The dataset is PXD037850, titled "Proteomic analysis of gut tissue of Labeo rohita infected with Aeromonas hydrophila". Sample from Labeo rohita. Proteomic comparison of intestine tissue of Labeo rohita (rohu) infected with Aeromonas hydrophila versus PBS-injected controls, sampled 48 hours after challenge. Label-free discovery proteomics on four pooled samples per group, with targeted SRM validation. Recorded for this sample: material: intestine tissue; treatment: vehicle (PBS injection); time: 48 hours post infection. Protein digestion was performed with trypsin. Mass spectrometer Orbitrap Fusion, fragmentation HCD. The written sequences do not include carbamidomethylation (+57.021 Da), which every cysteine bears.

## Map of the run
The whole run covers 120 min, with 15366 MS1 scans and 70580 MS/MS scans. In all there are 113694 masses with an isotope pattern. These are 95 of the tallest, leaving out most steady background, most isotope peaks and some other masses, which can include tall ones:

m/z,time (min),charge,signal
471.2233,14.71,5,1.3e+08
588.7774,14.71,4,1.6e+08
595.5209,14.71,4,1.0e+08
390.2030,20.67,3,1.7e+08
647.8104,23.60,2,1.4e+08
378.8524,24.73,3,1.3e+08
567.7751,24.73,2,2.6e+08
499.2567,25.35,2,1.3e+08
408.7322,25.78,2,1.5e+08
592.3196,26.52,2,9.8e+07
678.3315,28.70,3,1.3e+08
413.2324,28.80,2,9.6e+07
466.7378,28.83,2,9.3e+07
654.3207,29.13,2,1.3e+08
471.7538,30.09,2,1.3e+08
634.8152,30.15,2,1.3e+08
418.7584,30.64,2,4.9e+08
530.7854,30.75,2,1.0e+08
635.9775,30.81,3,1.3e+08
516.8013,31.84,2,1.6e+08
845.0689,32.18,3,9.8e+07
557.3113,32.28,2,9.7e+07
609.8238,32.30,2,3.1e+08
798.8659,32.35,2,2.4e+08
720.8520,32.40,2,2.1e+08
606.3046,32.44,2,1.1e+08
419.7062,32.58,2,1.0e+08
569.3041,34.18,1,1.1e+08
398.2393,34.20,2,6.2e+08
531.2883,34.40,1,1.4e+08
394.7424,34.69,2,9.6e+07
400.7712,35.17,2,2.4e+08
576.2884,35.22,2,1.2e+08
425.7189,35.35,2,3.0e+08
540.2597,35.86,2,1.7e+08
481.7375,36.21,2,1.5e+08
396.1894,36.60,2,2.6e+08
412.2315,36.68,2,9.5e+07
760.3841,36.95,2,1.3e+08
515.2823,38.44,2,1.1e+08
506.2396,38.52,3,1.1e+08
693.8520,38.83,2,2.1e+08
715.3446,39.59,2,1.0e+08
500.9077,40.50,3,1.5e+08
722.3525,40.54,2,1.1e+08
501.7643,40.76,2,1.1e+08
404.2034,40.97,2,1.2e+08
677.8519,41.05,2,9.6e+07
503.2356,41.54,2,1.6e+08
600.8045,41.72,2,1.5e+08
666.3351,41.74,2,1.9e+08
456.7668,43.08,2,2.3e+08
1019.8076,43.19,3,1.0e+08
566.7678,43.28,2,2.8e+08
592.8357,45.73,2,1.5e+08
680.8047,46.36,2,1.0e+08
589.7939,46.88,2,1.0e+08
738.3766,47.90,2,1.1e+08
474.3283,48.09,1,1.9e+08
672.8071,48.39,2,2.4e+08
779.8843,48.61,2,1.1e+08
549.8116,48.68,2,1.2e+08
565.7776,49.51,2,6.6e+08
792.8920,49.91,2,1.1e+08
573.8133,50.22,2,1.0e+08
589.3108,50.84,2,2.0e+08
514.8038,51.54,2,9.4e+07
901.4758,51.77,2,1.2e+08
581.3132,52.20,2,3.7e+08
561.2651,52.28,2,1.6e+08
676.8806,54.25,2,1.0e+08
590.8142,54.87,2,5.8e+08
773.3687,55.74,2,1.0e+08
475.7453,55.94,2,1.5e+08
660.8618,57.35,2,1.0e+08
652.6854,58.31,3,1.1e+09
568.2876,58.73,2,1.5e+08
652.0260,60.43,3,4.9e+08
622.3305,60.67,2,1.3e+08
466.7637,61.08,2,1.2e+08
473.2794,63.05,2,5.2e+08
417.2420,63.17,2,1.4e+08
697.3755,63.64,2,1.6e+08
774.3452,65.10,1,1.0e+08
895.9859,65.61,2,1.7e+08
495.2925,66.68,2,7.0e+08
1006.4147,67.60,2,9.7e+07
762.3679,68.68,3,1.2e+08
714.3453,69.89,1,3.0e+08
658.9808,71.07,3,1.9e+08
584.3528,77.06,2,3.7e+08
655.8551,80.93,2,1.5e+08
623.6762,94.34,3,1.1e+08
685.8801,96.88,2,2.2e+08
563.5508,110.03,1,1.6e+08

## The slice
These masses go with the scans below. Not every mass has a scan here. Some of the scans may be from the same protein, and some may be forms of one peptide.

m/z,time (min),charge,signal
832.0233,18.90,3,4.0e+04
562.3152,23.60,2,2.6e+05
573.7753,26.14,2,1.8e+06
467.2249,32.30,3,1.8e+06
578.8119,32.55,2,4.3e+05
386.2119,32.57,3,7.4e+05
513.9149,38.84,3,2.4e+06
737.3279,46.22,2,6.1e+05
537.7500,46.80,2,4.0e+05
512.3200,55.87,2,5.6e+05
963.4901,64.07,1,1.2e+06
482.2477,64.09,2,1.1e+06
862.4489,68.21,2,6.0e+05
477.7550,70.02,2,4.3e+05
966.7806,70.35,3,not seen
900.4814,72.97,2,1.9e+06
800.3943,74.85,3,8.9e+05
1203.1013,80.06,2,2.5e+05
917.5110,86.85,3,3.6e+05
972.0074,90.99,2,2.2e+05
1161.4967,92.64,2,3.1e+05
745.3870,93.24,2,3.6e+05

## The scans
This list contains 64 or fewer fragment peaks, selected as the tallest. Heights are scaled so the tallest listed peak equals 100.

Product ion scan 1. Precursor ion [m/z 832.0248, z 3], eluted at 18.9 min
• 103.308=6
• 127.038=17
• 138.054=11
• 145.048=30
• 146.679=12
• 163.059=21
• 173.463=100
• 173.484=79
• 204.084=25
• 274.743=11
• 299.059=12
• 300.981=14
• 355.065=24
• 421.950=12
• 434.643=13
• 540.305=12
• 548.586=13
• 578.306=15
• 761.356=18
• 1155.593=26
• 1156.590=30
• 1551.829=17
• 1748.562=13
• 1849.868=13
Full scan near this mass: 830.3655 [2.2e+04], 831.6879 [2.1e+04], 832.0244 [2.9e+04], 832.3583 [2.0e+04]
Proposed peptides: no reliable match

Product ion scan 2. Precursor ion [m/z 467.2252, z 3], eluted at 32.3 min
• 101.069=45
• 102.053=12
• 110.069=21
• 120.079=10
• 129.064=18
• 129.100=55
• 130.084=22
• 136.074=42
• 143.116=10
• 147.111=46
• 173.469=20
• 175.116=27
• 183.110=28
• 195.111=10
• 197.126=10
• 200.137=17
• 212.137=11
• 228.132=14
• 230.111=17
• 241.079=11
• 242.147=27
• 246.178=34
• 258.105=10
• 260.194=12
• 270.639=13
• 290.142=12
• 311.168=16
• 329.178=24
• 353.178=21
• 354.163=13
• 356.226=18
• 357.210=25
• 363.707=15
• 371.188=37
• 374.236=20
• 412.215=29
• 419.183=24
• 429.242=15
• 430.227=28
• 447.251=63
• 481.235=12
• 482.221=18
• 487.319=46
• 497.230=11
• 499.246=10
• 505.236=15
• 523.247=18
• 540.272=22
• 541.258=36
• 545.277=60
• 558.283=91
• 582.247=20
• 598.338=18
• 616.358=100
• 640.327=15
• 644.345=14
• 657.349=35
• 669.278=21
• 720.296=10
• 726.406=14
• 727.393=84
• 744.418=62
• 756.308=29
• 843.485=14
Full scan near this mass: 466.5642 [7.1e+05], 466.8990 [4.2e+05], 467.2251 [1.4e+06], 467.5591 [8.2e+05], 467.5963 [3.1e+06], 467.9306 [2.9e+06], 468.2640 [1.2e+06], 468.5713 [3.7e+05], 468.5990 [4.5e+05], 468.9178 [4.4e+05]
Proposed peptides:
#1 ARPYGVSSYEDR [90%]
Fragment ions:
| m/z | ion |
|---|---|
| 545.277 | b5 |
| 136.074 | imm(Y) |
| 756.308 | y6 |
| 175.116 | y1 |
| 419.183 | y3 |
| 669.278 | y5 |
| 582.247 | y4 |
| 644.345 | b6 |
| 102.053 | imm(E) |
| 290.142 | y2 |
Looks chimeric with: KAESQLQELQVK, charge 3, m/z 467.60; its peaks: y1 147.111, b2 200.137, y2 246.178, b3 329.178, y3 374.236, y4 487.319, y5 616.358, b6 657.349, y6 744.418

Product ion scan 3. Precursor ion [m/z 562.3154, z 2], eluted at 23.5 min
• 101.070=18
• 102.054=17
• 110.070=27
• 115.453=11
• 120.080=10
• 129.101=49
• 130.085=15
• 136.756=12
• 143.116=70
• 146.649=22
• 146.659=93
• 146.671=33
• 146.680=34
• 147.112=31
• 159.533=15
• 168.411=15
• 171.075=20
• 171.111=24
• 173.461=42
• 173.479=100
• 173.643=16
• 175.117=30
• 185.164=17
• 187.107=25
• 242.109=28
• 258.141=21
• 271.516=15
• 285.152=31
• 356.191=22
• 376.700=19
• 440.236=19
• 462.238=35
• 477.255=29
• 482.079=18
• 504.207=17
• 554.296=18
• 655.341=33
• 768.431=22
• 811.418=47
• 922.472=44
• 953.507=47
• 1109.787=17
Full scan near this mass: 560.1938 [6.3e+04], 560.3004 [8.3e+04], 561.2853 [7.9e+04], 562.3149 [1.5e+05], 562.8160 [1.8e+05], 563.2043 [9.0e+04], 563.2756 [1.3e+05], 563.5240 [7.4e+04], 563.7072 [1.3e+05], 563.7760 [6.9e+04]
Proposed peptides:
#1 AVGQLTGHGGVK [90%]
Fragment ions:
| m/z | ion |
|---|---|
| 143.116 | a2 |
| 129.101 | y1-H2O |
| 953.507 | y10 |
| 655.341 | y7 |
| 285.152 | int VGQ |
| 147.112 | y1 |
| 477.255 | y10(2+) |
| 110.070 | imm(H) |
| 171.111 | b2 |
| 768.431 | y8 |
| 356.191 | b4 |
| 440.236 | y9-NH3(2+) |
| 101.070 | imm(Q) |
| 554.296 | y6 |
| 130.085 | y1-NH3 |

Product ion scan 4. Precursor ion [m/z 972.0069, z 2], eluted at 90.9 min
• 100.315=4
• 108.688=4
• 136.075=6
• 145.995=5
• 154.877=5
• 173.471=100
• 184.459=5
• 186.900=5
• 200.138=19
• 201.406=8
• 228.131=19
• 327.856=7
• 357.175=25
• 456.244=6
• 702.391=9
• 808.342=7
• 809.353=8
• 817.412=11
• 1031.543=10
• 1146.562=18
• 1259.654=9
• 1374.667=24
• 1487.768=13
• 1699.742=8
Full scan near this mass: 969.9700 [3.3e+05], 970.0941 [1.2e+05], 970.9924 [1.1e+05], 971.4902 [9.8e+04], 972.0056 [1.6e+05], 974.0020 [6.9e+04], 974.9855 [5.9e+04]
Proposed peptides:
#1 NIEVIDLDTIDVSNLNR [99%]
Fragment ions:
| m/z | ion |
|---|---|
| 357.175 | b3 |
| 1374.667 | y12 |
| 200.138 | a2 |
| 228.131 | b2 |
| 1146.562 | y10 |
| 1487.768 | y13 |
| 817.412 | y7 |
| 1031.543 | y9 |
| 1259.654 | y11 |
| 702.391 | y6 |
| 456.244 | b4 |

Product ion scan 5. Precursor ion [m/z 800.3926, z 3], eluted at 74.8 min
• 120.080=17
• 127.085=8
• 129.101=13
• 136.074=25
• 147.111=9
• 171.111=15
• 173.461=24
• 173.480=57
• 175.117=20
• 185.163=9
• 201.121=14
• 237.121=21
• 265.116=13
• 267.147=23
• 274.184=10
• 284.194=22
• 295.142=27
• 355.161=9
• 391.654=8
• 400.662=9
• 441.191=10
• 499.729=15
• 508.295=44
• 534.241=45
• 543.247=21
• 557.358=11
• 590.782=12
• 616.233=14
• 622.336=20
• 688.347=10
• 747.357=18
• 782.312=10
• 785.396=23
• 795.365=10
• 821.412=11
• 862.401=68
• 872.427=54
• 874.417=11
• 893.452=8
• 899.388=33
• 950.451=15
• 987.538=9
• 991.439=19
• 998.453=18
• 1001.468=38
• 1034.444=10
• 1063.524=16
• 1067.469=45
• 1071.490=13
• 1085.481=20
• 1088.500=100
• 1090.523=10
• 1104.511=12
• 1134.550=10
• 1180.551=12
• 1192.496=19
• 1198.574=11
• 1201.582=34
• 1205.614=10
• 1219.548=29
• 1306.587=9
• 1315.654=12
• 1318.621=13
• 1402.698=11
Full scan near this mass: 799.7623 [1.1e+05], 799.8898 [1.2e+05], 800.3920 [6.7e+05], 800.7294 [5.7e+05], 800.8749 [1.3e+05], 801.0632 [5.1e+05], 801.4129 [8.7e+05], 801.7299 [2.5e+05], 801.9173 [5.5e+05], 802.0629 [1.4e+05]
Proposed peptides:
#1 TPEQCPSVVSLLSESYNPHVR [98%]
Fragment ions:
| m/z | ion |
|---|---|
| 1088.500 | y9 |
| 872.427 | y7 |
| 1067.469 | b10-H2O |
| 508.295 | y4 |
| 1001.468 | y8 |
| 1201.582 | y10 |
| 899.388 | b8 |
| 136.074 | imm(Y) |
| 785.396 | y6 |
| 622.336 | y5 |
| 175.117 | y1 |
| 1085.481 | b10 |
| 998.453 | b9 |
| 171.111 | a2 |
| 616.233 | b5 |
| 201.121 | int SL |
| 1180.551 | b11-H2O |
| 1104.511 | b20-NH3(2+) |
| 1198.574 | b11 |
| 274.184 | y2 |
| 782.312 | b7-H2O |

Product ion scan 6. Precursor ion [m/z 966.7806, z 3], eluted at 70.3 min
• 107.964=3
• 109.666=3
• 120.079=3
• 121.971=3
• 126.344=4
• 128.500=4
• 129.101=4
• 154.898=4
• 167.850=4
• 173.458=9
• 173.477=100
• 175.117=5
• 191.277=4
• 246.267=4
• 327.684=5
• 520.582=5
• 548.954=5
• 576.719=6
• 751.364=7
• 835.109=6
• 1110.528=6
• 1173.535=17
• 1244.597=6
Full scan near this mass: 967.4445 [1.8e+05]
Proposed peptides: unassigned

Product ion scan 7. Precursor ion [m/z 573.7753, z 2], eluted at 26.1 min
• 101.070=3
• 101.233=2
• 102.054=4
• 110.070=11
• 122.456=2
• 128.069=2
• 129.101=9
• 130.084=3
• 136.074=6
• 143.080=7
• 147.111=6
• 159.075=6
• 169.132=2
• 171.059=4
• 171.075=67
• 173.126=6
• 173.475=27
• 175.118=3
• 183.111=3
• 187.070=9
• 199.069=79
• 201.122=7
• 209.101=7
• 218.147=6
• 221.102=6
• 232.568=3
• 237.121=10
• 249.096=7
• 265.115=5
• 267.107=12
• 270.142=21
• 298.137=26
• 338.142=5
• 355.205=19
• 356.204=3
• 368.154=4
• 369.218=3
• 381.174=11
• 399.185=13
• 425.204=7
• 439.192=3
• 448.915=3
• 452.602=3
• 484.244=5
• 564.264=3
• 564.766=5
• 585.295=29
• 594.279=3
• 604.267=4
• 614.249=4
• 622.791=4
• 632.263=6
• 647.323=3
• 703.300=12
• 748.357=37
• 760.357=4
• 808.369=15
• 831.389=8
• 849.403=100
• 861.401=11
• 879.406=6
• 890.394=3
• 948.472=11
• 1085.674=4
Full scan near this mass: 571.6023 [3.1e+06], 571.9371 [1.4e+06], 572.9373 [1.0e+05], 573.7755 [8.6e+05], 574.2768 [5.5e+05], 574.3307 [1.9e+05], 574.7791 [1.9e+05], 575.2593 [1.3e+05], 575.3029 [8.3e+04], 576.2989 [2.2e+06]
Proposed peptides: not identified

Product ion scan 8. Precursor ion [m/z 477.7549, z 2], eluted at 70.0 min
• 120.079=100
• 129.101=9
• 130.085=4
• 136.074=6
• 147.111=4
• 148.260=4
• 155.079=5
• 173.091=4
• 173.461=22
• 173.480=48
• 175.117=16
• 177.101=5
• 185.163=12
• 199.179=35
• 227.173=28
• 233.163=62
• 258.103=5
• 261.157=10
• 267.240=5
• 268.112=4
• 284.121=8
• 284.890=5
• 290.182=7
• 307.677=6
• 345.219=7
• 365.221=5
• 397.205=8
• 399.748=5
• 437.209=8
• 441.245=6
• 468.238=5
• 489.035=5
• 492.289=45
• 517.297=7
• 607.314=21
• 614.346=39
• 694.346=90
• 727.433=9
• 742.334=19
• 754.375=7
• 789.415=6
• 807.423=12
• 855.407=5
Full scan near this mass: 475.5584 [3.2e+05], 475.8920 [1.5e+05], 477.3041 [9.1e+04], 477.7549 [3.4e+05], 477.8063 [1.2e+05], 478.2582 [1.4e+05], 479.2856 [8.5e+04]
Proposed peptides:
#1 FLSDFGIR [95%]
Fragment ions:
| m/z | ion |
|---|---|
| 120.079 | imm(F) |
| 694.346 | y6 |
| 233.163 | a2 |
| 492.289 | y4 |
| 607.314 | y5 |
| 175.117 | y1 |
| 807.423 | y7 |
| 261.157 | b2 |
| 345.219 | y3 |
| 789.415 | y7-H2O |

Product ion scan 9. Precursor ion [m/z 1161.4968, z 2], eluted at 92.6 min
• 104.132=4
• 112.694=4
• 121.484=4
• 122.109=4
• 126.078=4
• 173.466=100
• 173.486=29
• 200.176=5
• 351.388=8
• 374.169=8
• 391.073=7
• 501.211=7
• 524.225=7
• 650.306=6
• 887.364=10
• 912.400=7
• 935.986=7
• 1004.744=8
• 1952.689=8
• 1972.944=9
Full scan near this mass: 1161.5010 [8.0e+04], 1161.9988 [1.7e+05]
Proposed peptides:
#1 IEEEEQEPEAPEPFEYIDE [60%]
#2 something else [40%]
Fragment ions:
| m/z | ion |
|---|---|
| 887.364 | b7 |
| 912.400 | y7 |
| 501.211 | b4 |

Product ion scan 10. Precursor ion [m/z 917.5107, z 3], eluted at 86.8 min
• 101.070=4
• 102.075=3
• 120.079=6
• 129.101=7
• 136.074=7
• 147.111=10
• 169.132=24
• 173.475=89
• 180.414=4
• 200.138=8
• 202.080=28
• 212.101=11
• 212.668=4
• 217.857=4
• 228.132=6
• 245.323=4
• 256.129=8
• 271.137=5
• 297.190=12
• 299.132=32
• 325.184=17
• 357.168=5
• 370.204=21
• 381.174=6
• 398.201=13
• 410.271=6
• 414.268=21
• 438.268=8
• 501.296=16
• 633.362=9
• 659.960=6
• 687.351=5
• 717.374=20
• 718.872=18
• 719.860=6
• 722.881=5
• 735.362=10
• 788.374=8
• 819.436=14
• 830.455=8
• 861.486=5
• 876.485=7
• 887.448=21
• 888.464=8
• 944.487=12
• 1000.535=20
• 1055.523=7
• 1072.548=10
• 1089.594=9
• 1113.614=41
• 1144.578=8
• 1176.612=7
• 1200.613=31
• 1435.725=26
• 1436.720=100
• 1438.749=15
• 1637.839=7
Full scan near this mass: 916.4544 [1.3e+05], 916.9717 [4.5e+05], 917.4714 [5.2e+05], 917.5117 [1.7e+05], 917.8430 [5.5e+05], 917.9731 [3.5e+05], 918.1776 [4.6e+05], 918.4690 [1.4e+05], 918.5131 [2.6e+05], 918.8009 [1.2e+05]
Proposed peptides:
#1 KQGPYDVVLLPGGLLGAQNLSESPAVK [90%]
Fragment ions:
| m/z | ion |
|---|---|
| 1113.614 | b10 |
| 1200.613 | y12 |
| 887.448 | b8 |
| 370.204 | int LGAQ |
| 414.268 | y4 |
| 1000.535 | b9 |
| 717.374 | y7 |
| 325.184 | int LPGG |
| 501.296 | y5 |
| 819.436 | y17(2+) |
| 944.487 | y9 |
| 212.101 | int PGG |
| 1072.548 | y10 |
| 147.111 | y1 |
| 788.374 | b7 |
| 438.268 | int PGGLL |
| 256.129 | int SPA |
| 830.455 | y8 |
| 129.101 | y1-H2O |
| 1637.839 | y17 |
| 136.074 | imm(Y) |
| 1055.523 | y10-NH3 |
| 228.132 | int GGL |
| 120.079 | b2-H2O(2+) |
| 101.070 | imm(Q) |

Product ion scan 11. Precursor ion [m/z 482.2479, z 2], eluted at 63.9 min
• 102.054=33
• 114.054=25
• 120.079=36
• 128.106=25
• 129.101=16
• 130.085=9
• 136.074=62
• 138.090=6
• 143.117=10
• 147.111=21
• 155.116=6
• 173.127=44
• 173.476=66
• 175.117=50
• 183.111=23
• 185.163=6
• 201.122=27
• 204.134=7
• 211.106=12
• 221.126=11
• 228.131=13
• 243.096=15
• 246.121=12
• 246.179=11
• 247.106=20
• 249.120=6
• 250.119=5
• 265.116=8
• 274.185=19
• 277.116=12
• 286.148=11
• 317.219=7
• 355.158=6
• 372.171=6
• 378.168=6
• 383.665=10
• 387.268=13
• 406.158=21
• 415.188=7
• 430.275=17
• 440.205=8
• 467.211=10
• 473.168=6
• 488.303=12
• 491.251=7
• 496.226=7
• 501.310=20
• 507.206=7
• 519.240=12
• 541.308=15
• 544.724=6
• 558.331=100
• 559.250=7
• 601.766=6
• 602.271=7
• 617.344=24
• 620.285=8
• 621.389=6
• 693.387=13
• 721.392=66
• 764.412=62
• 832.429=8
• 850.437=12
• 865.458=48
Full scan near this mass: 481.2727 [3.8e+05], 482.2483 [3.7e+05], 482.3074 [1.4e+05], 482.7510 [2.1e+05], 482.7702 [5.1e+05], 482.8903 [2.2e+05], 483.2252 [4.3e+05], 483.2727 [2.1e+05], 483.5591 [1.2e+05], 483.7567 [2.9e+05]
Proposed peptides:
#1 (+42.01)-AEYGNLVR [99%]
Fragment ions:
| m/z | ion |
|---|---|
| 558.331 | y5 |
| 721.392 | y6 |
| 136.074 | imm(Y) |
| 175.117 | y1 |
| 102.054 | imm(E) |
| 114.054 | b1 |
| 406.158 | b3 |
| 501.310 | y4 |
| 274.185 | y2 |
| 243.096 | b2 |
| 541.308 | y5-NH3 |
| 387.268 | y3 |
| 850.437 | y7 |
| 832.429 | y7-H2O |
Looks chimeric with: VTFEELVK, charge 2, m/z 482.77; its peaks: y1 147.111, b2 201.122, y2 246.179, y4 488.303, y5 617.344, y6 764.412, y7 865.458

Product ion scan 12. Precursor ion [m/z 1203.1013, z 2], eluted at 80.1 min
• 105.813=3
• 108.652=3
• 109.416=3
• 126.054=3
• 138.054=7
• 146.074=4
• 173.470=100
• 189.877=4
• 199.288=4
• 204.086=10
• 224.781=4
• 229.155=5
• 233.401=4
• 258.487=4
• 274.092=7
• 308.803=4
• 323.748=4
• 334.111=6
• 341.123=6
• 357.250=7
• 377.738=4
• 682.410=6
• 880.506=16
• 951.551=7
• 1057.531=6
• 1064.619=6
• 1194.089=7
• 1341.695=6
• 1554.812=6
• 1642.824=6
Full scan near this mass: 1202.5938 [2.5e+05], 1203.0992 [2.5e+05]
Proposed peptides:
#1 QYPCTISGSSCVLAPTPDLPLK isolated at M+1 [90%]
Fragment ions:
| m/z | ion |
|---|---|
| 880.506 | y8 |
| 1194.089 | p-NH3(2+) |
| 357.250 | y3 |
| 951.551 | y9 |
| 682.410 | y6 |
| 1554.812 | y15 |
| 1064.619 | y10 |

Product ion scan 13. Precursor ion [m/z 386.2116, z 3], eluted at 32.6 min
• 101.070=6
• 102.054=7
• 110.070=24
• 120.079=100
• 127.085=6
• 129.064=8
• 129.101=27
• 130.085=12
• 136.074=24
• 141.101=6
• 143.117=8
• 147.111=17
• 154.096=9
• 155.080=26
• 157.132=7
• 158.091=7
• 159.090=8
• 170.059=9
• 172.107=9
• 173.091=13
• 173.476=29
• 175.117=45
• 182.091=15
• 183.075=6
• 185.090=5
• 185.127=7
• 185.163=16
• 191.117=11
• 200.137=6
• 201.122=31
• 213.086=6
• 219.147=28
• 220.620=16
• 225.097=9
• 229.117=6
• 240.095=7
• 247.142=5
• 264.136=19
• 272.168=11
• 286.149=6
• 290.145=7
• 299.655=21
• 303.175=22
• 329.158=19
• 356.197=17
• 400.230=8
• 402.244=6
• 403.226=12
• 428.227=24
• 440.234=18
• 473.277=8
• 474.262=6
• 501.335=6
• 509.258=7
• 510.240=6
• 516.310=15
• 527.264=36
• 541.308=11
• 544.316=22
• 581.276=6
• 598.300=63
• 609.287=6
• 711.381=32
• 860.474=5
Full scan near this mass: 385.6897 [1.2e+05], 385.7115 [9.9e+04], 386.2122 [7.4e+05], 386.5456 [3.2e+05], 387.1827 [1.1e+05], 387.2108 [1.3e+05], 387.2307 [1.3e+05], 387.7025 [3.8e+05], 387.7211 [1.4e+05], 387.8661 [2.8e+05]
Proposed peptides:
#1 QAFVLASHQR [99%]
Fragment ions:
| m/z | ion |
|---|---|
| 120.079 | imm(F) |
| 598.300 | y5 |
| 175.117 | y1 |
| 527.264 | y4 |
| 711.381 | y6 |
| 219.147 | int FV-CO |
| 110.070 | imm(H) |
| 428.227 | b4-H2O |
| 303.175 | y2 |
| 299.655 | y5(2+) |
| 264.136 | y4(2+) |
| 329.158 | b3-H2O |
| 440.234 | y3 |
| 356.197 | y6(2+) |
| 220.620 | y3(2+) |
| 182.091 | b2-H2O |
| 541.308 | b5-H2O |
| 172.107 | a2 |
| 225.097 | int SH |
| 185.127 | int LA |
| 157.132 | int LA-CO |
| 158.091 | y1-NH3 |
| 509.258 | y4-H2O |
| 286.149 | y2-NH3 |
| 101.070 | a1 |
| 510.240 | y4-NH3 |
| 183.075 | b2-NH3 |
| 581.276 | y5-NH3 |
| 247.142 | int FV |

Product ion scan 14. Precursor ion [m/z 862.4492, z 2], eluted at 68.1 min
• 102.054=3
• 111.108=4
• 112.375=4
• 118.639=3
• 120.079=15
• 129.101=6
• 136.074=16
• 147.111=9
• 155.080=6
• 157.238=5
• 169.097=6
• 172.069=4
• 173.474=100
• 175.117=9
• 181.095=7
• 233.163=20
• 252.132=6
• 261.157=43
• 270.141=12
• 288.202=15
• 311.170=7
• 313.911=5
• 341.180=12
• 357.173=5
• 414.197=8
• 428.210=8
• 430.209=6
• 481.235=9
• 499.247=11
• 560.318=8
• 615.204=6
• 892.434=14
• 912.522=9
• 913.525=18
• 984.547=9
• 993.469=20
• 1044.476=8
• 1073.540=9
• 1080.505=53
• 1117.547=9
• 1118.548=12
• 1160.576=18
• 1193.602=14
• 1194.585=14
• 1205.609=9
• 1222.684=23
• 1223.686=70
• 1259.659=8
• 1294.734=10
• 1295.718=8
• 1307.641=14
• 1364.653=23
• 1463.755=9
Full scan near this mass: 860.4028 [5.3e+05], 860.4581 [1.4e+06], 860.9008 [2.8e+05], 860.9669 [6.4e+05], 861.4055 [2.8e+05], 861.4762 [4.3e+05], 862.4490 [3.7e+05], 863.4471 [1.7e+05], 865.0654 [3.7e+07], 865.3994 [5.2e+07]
Proposed peptides:
#1 IFVGNLSTSTTAEDLR [99%]
Fragment ions:
| m/z | ion |
|---|---|
| 1080.505 | y10 |
| 261.157 | b2 |
| 1364.653 | y13 |
| 993.469 | y9 |
| 233.163 | a2 |
| 120.079 | imm(F) |
| 288.202 | y2 |
| 1307.641 | y12 |
| 892.434 | y8 |
| 1193.602 | y11 |
| 175.117 | y1 |
| 1463.755 | y14 |
| 102.054 | imm(E) |
Looks chimeric with: ASPTAAPAAAPMVVPLTR, charge 2, m/z 860.97; its peaks: b4 357.173, b5 428.210, b6 499.247, y8 912.522, y12 1222.684

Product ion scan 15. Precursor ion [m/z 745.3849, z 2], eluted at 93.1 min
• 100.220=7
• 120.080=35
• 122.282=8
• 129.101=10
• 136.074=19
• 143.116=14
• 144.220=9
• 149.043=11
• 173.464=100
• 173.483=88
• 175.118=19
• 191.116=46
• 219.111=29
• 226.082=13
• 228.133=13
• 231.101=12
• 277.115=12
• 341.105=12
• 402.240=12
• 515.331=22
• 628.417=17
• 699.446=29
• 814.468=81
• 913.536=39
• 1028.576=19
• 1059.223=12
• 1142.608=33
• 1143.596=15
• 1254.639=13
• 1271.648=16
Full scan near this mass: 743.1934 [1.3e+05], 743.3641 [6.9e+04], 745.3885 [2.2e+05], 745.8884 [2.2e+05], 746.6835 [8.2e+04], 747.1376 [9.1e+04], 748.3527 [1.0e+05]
Proposed peptides:
#1 AFENDVDALLNLR [99%]
Fragment ions:
| m/z | ion |
|---|---|
| 814.468 | y7 |
| 191.116 | a2 |
| 913.536 | y8 |
| 120.080 | imm(F) |
| 1142.608 | y10 |
| 699.446 | y6 |
| 219.111 | b2 |
| 515.331 | y4 |
| 175.118 | y1 |
| 1028.576 | y9 |
| 628.417 | y5 |
| 1271.648 | y11 |
| 1254.639 | y11-NH3 |
| 228.133 | int LN |
| 402.240 | y3 |
| 277.115 | int FE |

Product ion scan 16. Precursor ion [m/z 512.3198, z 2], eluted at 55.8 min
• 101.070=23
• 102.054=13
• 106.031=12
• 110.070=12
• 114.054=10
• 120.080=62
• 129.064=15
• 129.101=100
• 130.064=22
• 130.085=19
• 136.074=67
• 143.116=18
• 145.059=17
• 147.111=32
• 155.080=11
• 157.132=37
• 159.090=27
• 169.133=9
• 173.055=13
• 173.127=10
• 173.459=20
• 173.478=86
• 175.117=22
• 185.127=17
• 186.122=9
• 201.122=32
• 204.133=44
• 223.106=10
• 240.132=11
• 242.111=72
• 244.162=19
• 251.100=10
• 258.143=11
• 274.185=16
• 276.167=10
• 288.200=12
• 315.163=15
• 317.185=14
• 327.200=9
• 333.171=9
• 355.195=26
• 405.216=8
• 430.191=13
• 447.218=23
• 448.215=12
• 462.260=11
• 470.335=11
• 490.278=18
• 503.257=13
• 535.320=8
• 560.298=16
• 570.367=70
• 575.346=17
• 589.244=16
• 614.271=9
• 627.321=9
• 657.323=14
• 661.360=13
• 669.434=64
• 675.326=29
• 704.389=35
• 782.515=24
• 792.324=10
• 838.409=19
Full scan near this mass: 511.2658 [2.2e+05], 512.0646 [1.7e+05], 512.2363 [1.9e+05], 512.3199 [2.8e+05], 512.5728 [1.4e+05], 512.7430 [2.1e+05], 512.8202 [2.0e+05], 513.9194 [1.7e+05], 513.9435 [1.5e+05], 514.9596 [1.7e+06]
Proposed peptides:
#1 (+42.01)-AQLVGPLRK [99%]
Fragment ions:
| m/z | ion |
|---|---|
| 129.101 | y1-H2O |
| 242.111 | b2 |
| 570.367 | y5 |
| 669.434 | y6 |
| 704.389 | b7-NH3 |
| 147.111 | y1 |
| 355.195 | b3 |
| 782.515 | y7 |
| 101.070 | imm(Q) |
| 130.085 | y1-NH3 |
| 114.054 | b1 |
| 327.200 | a3 |

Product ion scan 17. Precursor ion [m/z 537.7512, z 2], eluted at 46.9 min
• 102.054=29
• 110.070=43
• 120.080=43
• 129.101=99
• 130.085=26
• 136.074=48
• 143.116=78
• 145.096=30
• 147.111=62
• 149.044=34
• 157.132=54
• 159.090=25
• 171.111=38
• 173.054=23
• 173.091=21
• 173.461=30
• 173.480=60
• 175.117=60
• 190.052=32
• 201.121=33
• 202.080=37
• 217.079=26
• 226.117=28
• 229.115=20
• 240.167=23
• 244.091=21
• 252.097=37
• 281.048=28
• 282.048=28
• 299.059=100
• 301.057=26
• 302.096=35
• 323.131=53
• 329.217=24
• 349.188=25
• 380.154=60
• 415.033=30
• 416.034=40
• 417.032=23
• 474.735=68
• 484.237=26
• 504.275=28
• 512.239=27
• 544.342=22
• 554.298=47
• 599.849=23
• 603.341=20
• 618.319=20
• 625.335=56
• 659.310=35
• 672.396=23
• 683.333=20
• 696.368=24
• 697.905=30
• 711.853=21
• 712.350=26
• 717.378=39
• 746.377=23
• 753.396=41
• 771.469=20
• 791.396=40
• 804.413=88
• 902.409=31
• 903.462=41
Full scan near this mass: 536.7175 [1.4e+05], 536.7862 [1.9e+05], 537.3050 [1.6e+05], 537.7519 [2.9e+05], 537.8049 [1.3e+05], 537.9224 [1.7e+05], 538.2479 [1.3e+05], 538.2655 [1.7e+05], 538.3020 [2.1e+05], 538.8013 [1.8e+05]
Proposed peptides:
#1 ATDQFYAMK [90%]
Fragment ions:
| m/z | ion |
|---|---|
| 129.101 | y1-H2O |
| 147.111 | y1 |
| 136.074 | imm(Y) |
| 120.080 | imm(F) |
| 659.310 | y5 |
| 902.409 | y7 |
| 145.096 | a2 |
| 130.085 | y1-NH3 |
| 349.188 | y3 |
| 173.091 | b2 |

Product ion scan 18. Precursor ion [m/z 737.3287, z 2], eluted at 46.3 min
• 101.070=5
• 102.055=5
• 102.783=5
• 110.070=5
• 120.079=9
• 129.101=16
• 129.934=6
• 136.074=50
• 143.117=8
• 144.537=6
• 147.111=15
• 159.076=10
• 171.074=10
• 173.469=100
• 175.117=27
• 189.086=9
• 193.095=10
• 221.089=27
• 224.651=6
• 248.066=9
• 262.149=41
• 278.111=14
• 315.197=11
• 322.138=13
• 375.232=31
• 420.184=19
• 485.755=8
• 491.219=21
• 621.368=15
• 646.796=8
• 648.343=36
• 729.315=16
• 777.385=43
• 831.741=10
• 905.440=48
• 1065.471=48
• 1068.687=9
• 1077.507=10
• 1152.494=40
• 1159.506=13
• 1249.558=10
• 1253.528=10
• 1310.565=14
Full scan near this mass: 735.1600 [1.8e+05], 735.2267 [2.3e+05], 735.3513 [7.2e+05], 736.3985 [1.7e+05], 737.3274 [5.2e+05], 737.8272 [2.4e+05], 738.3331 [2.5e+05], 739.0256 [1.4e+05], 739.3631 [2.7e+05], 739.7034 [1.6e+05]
Proposed peptides:
#1 YGTSCQECILSR [99%]
Fragment ions:
| m/z | ion |
|---|---|
| 136.074 | imm(Y) |
| 905.440 | y7 |
| 1065.471 | y8 |
| 777.385 | y6 |
| 262.149 | y2 |
| 1152.494 | y9 |
| 648.343 | y5 |
| 375.232 | y3 |
| 221.089 | b2 |
| 175.117 | y1 |
| 1310.565 | y11 |
| 322.138 | b3 |
| 171.074 | int TS-H2O |
| 159.076 | int GT |
| 193.095 | a2 |
| 248.066 | int SC |
| 189.086 | int TS |
| 101.070 | imm(Q) |
| 102.055 | imm(E) |

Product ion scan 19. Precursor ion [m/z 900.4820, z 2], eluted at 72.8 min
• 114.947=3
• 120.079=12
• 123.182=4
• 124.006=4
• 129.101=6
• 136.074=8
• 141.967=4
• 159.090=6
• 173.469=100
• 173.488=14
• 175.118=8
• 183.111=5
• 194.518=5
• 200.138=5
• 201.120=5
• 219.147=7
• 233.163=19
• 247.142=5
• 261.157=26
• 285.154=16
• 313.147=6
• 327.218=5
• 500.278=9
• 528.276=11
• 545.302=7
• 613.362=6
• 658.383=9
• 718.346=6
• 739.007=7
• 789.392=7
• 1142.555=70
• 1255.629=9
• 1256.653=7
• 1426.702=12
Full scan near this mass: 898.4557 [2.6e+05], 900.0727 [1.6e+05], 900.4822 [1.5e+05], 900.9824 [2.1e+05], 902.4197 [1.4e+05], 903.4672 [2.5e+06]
Proposed peptides:
#1 IFIGNLPQQAEAEEIK [90%]
Fragment ions:
| m/z | ion |
|---|---|
| 1142.555 | y10 |
| 261.157 | b2 |
| 233.163 | a2 |
| 285.154 | int IGN |
| 120.079 | imm(F) |
| 1426.702 | y13 |
| 528.276 | b5-NH3 |
| 1255.629 | y11 |
| 658.383 | b6 |
| 789.392 | y7 |
| 545.302 | b5 |
| 129.101 | y1-H2O |

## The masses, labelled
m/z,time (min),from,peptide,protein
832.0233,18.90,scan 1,unknown,-
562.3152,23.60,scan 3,AVGQLTGHGGVK,NADH dehydrogenase [ubiquinone] 1 alpha subcomplex subunit 12 (A0A498L9Q3)
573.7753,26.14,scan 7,unknown,-
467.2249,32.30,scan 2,ARPYGVSSYEDR,RNA-binding protein 4.1 (A0ABQ8MIW3)
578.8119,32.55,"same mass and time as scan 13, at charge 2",QAFVLASHQR,Semaphorin-1A (A0A498NDH6)
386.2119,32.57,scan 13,QAFVLASHQR,Semaphorin-1A (A0A498NDH6)
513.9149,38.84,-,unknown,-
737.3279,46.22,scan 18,YGTSCQECILSR,Semaphorin-1A (A0A498NDH6)
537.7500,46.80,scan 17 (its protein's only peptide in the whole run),ATDQFYAMK,cAMP-dependent protein kinase (A0A498NE56) (rests on one peptide)
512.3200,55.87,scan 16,(+42.01)-AQLVGPLRK,SUMO-activating enzyme subunit 2 (A0A498M1Y0)
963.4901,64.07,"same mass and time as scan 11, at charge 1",(+42.01)-AEYGNLVR,NADH dehydrogenase [ubiquinone] 1 alpha subcomplex subunit 12 (A0A498L9Q3)
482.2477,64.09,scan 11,(+42.01)-AEYGNLVR,NADH dehydrogenase [ubiquinone] 1 alpha subcomplex subunit 12 (A0A498L9Q3)
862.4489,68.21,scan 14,IFVGNLSTSTTAEDLR,RNA-binding protein 4.1 (A0ABQ8MIW3)
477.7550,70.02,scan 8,FLSDFGIR,SUMO-activating enzyme subunit 2 (A0A498M1Y0)
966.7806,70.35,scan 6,unknown,-
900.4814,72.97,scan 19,IFIGNLPQQAEAEEIK,RNA-binding protein 4.1 (A0ABQ8MIW3)
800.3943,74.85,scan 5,TPEQCPSVVSLLSESYNPHVR,26S proteasome non-ATPase regulatory subunit 1 (A0A498MUW2)
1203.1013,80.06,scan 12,QYPCTISGSSCVLAPTPDLPLK isolated at M+1,Semaphorin-1A (A0A498NDH6)
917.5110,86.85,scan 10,KQGPYDVVLLPGGLLGAQNLSESPAVK,protein deglycase (A0A498LYB8)
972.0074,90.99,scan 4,NIEVIDLDTIDVSNLNR,SUMO-activating enzyme subunit 2 (A0A498M1Y0)
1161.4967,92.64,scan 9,IEEEEQEPEAPEPFEYIDE (uncertain),"26S proteasome non-ATPase regulatory subunit 1 (A0A498MUW2), if the peptide is right"
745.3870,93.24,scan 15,AFENDVDALLNLR,"Propionyl-CoA carboxylase beta chain, mitochondrial (A0ABQ8MXL1)"

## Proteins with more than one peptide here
- Scans 2, 14 and 19: 3 peptides of RNA-binding protein 4.1 (H4Q32_001765, A0ABQ8MIW3). These scans cover residues 4-19, 226-237 and 429-444 of its 1238 residues.
- Scans 3 and 11: 2 peptides of NADH dehydrogenase [ubiquinone] 1 alpha subcomplex subunit 12 (ROHU_033580, A0A498L9Q3). These scans cover residues 2-9 and 11-22 of its 146 residues.
- Scans 4, 8 and 16: 3 peptides of SUMO-activating enzyme subunit 2 (ROHU_009626, A0A498M1Y0). These scans cover residues 2-10, 44-60 and 330-337 of its 471 residues.
- Scans 12, 13 and 18: 3 peptides of Semaphorin-1A (ROHU_004940, A0A498NDH6). These scans cover residues 279-288, 464-475 and 561-582 of its 633 residues.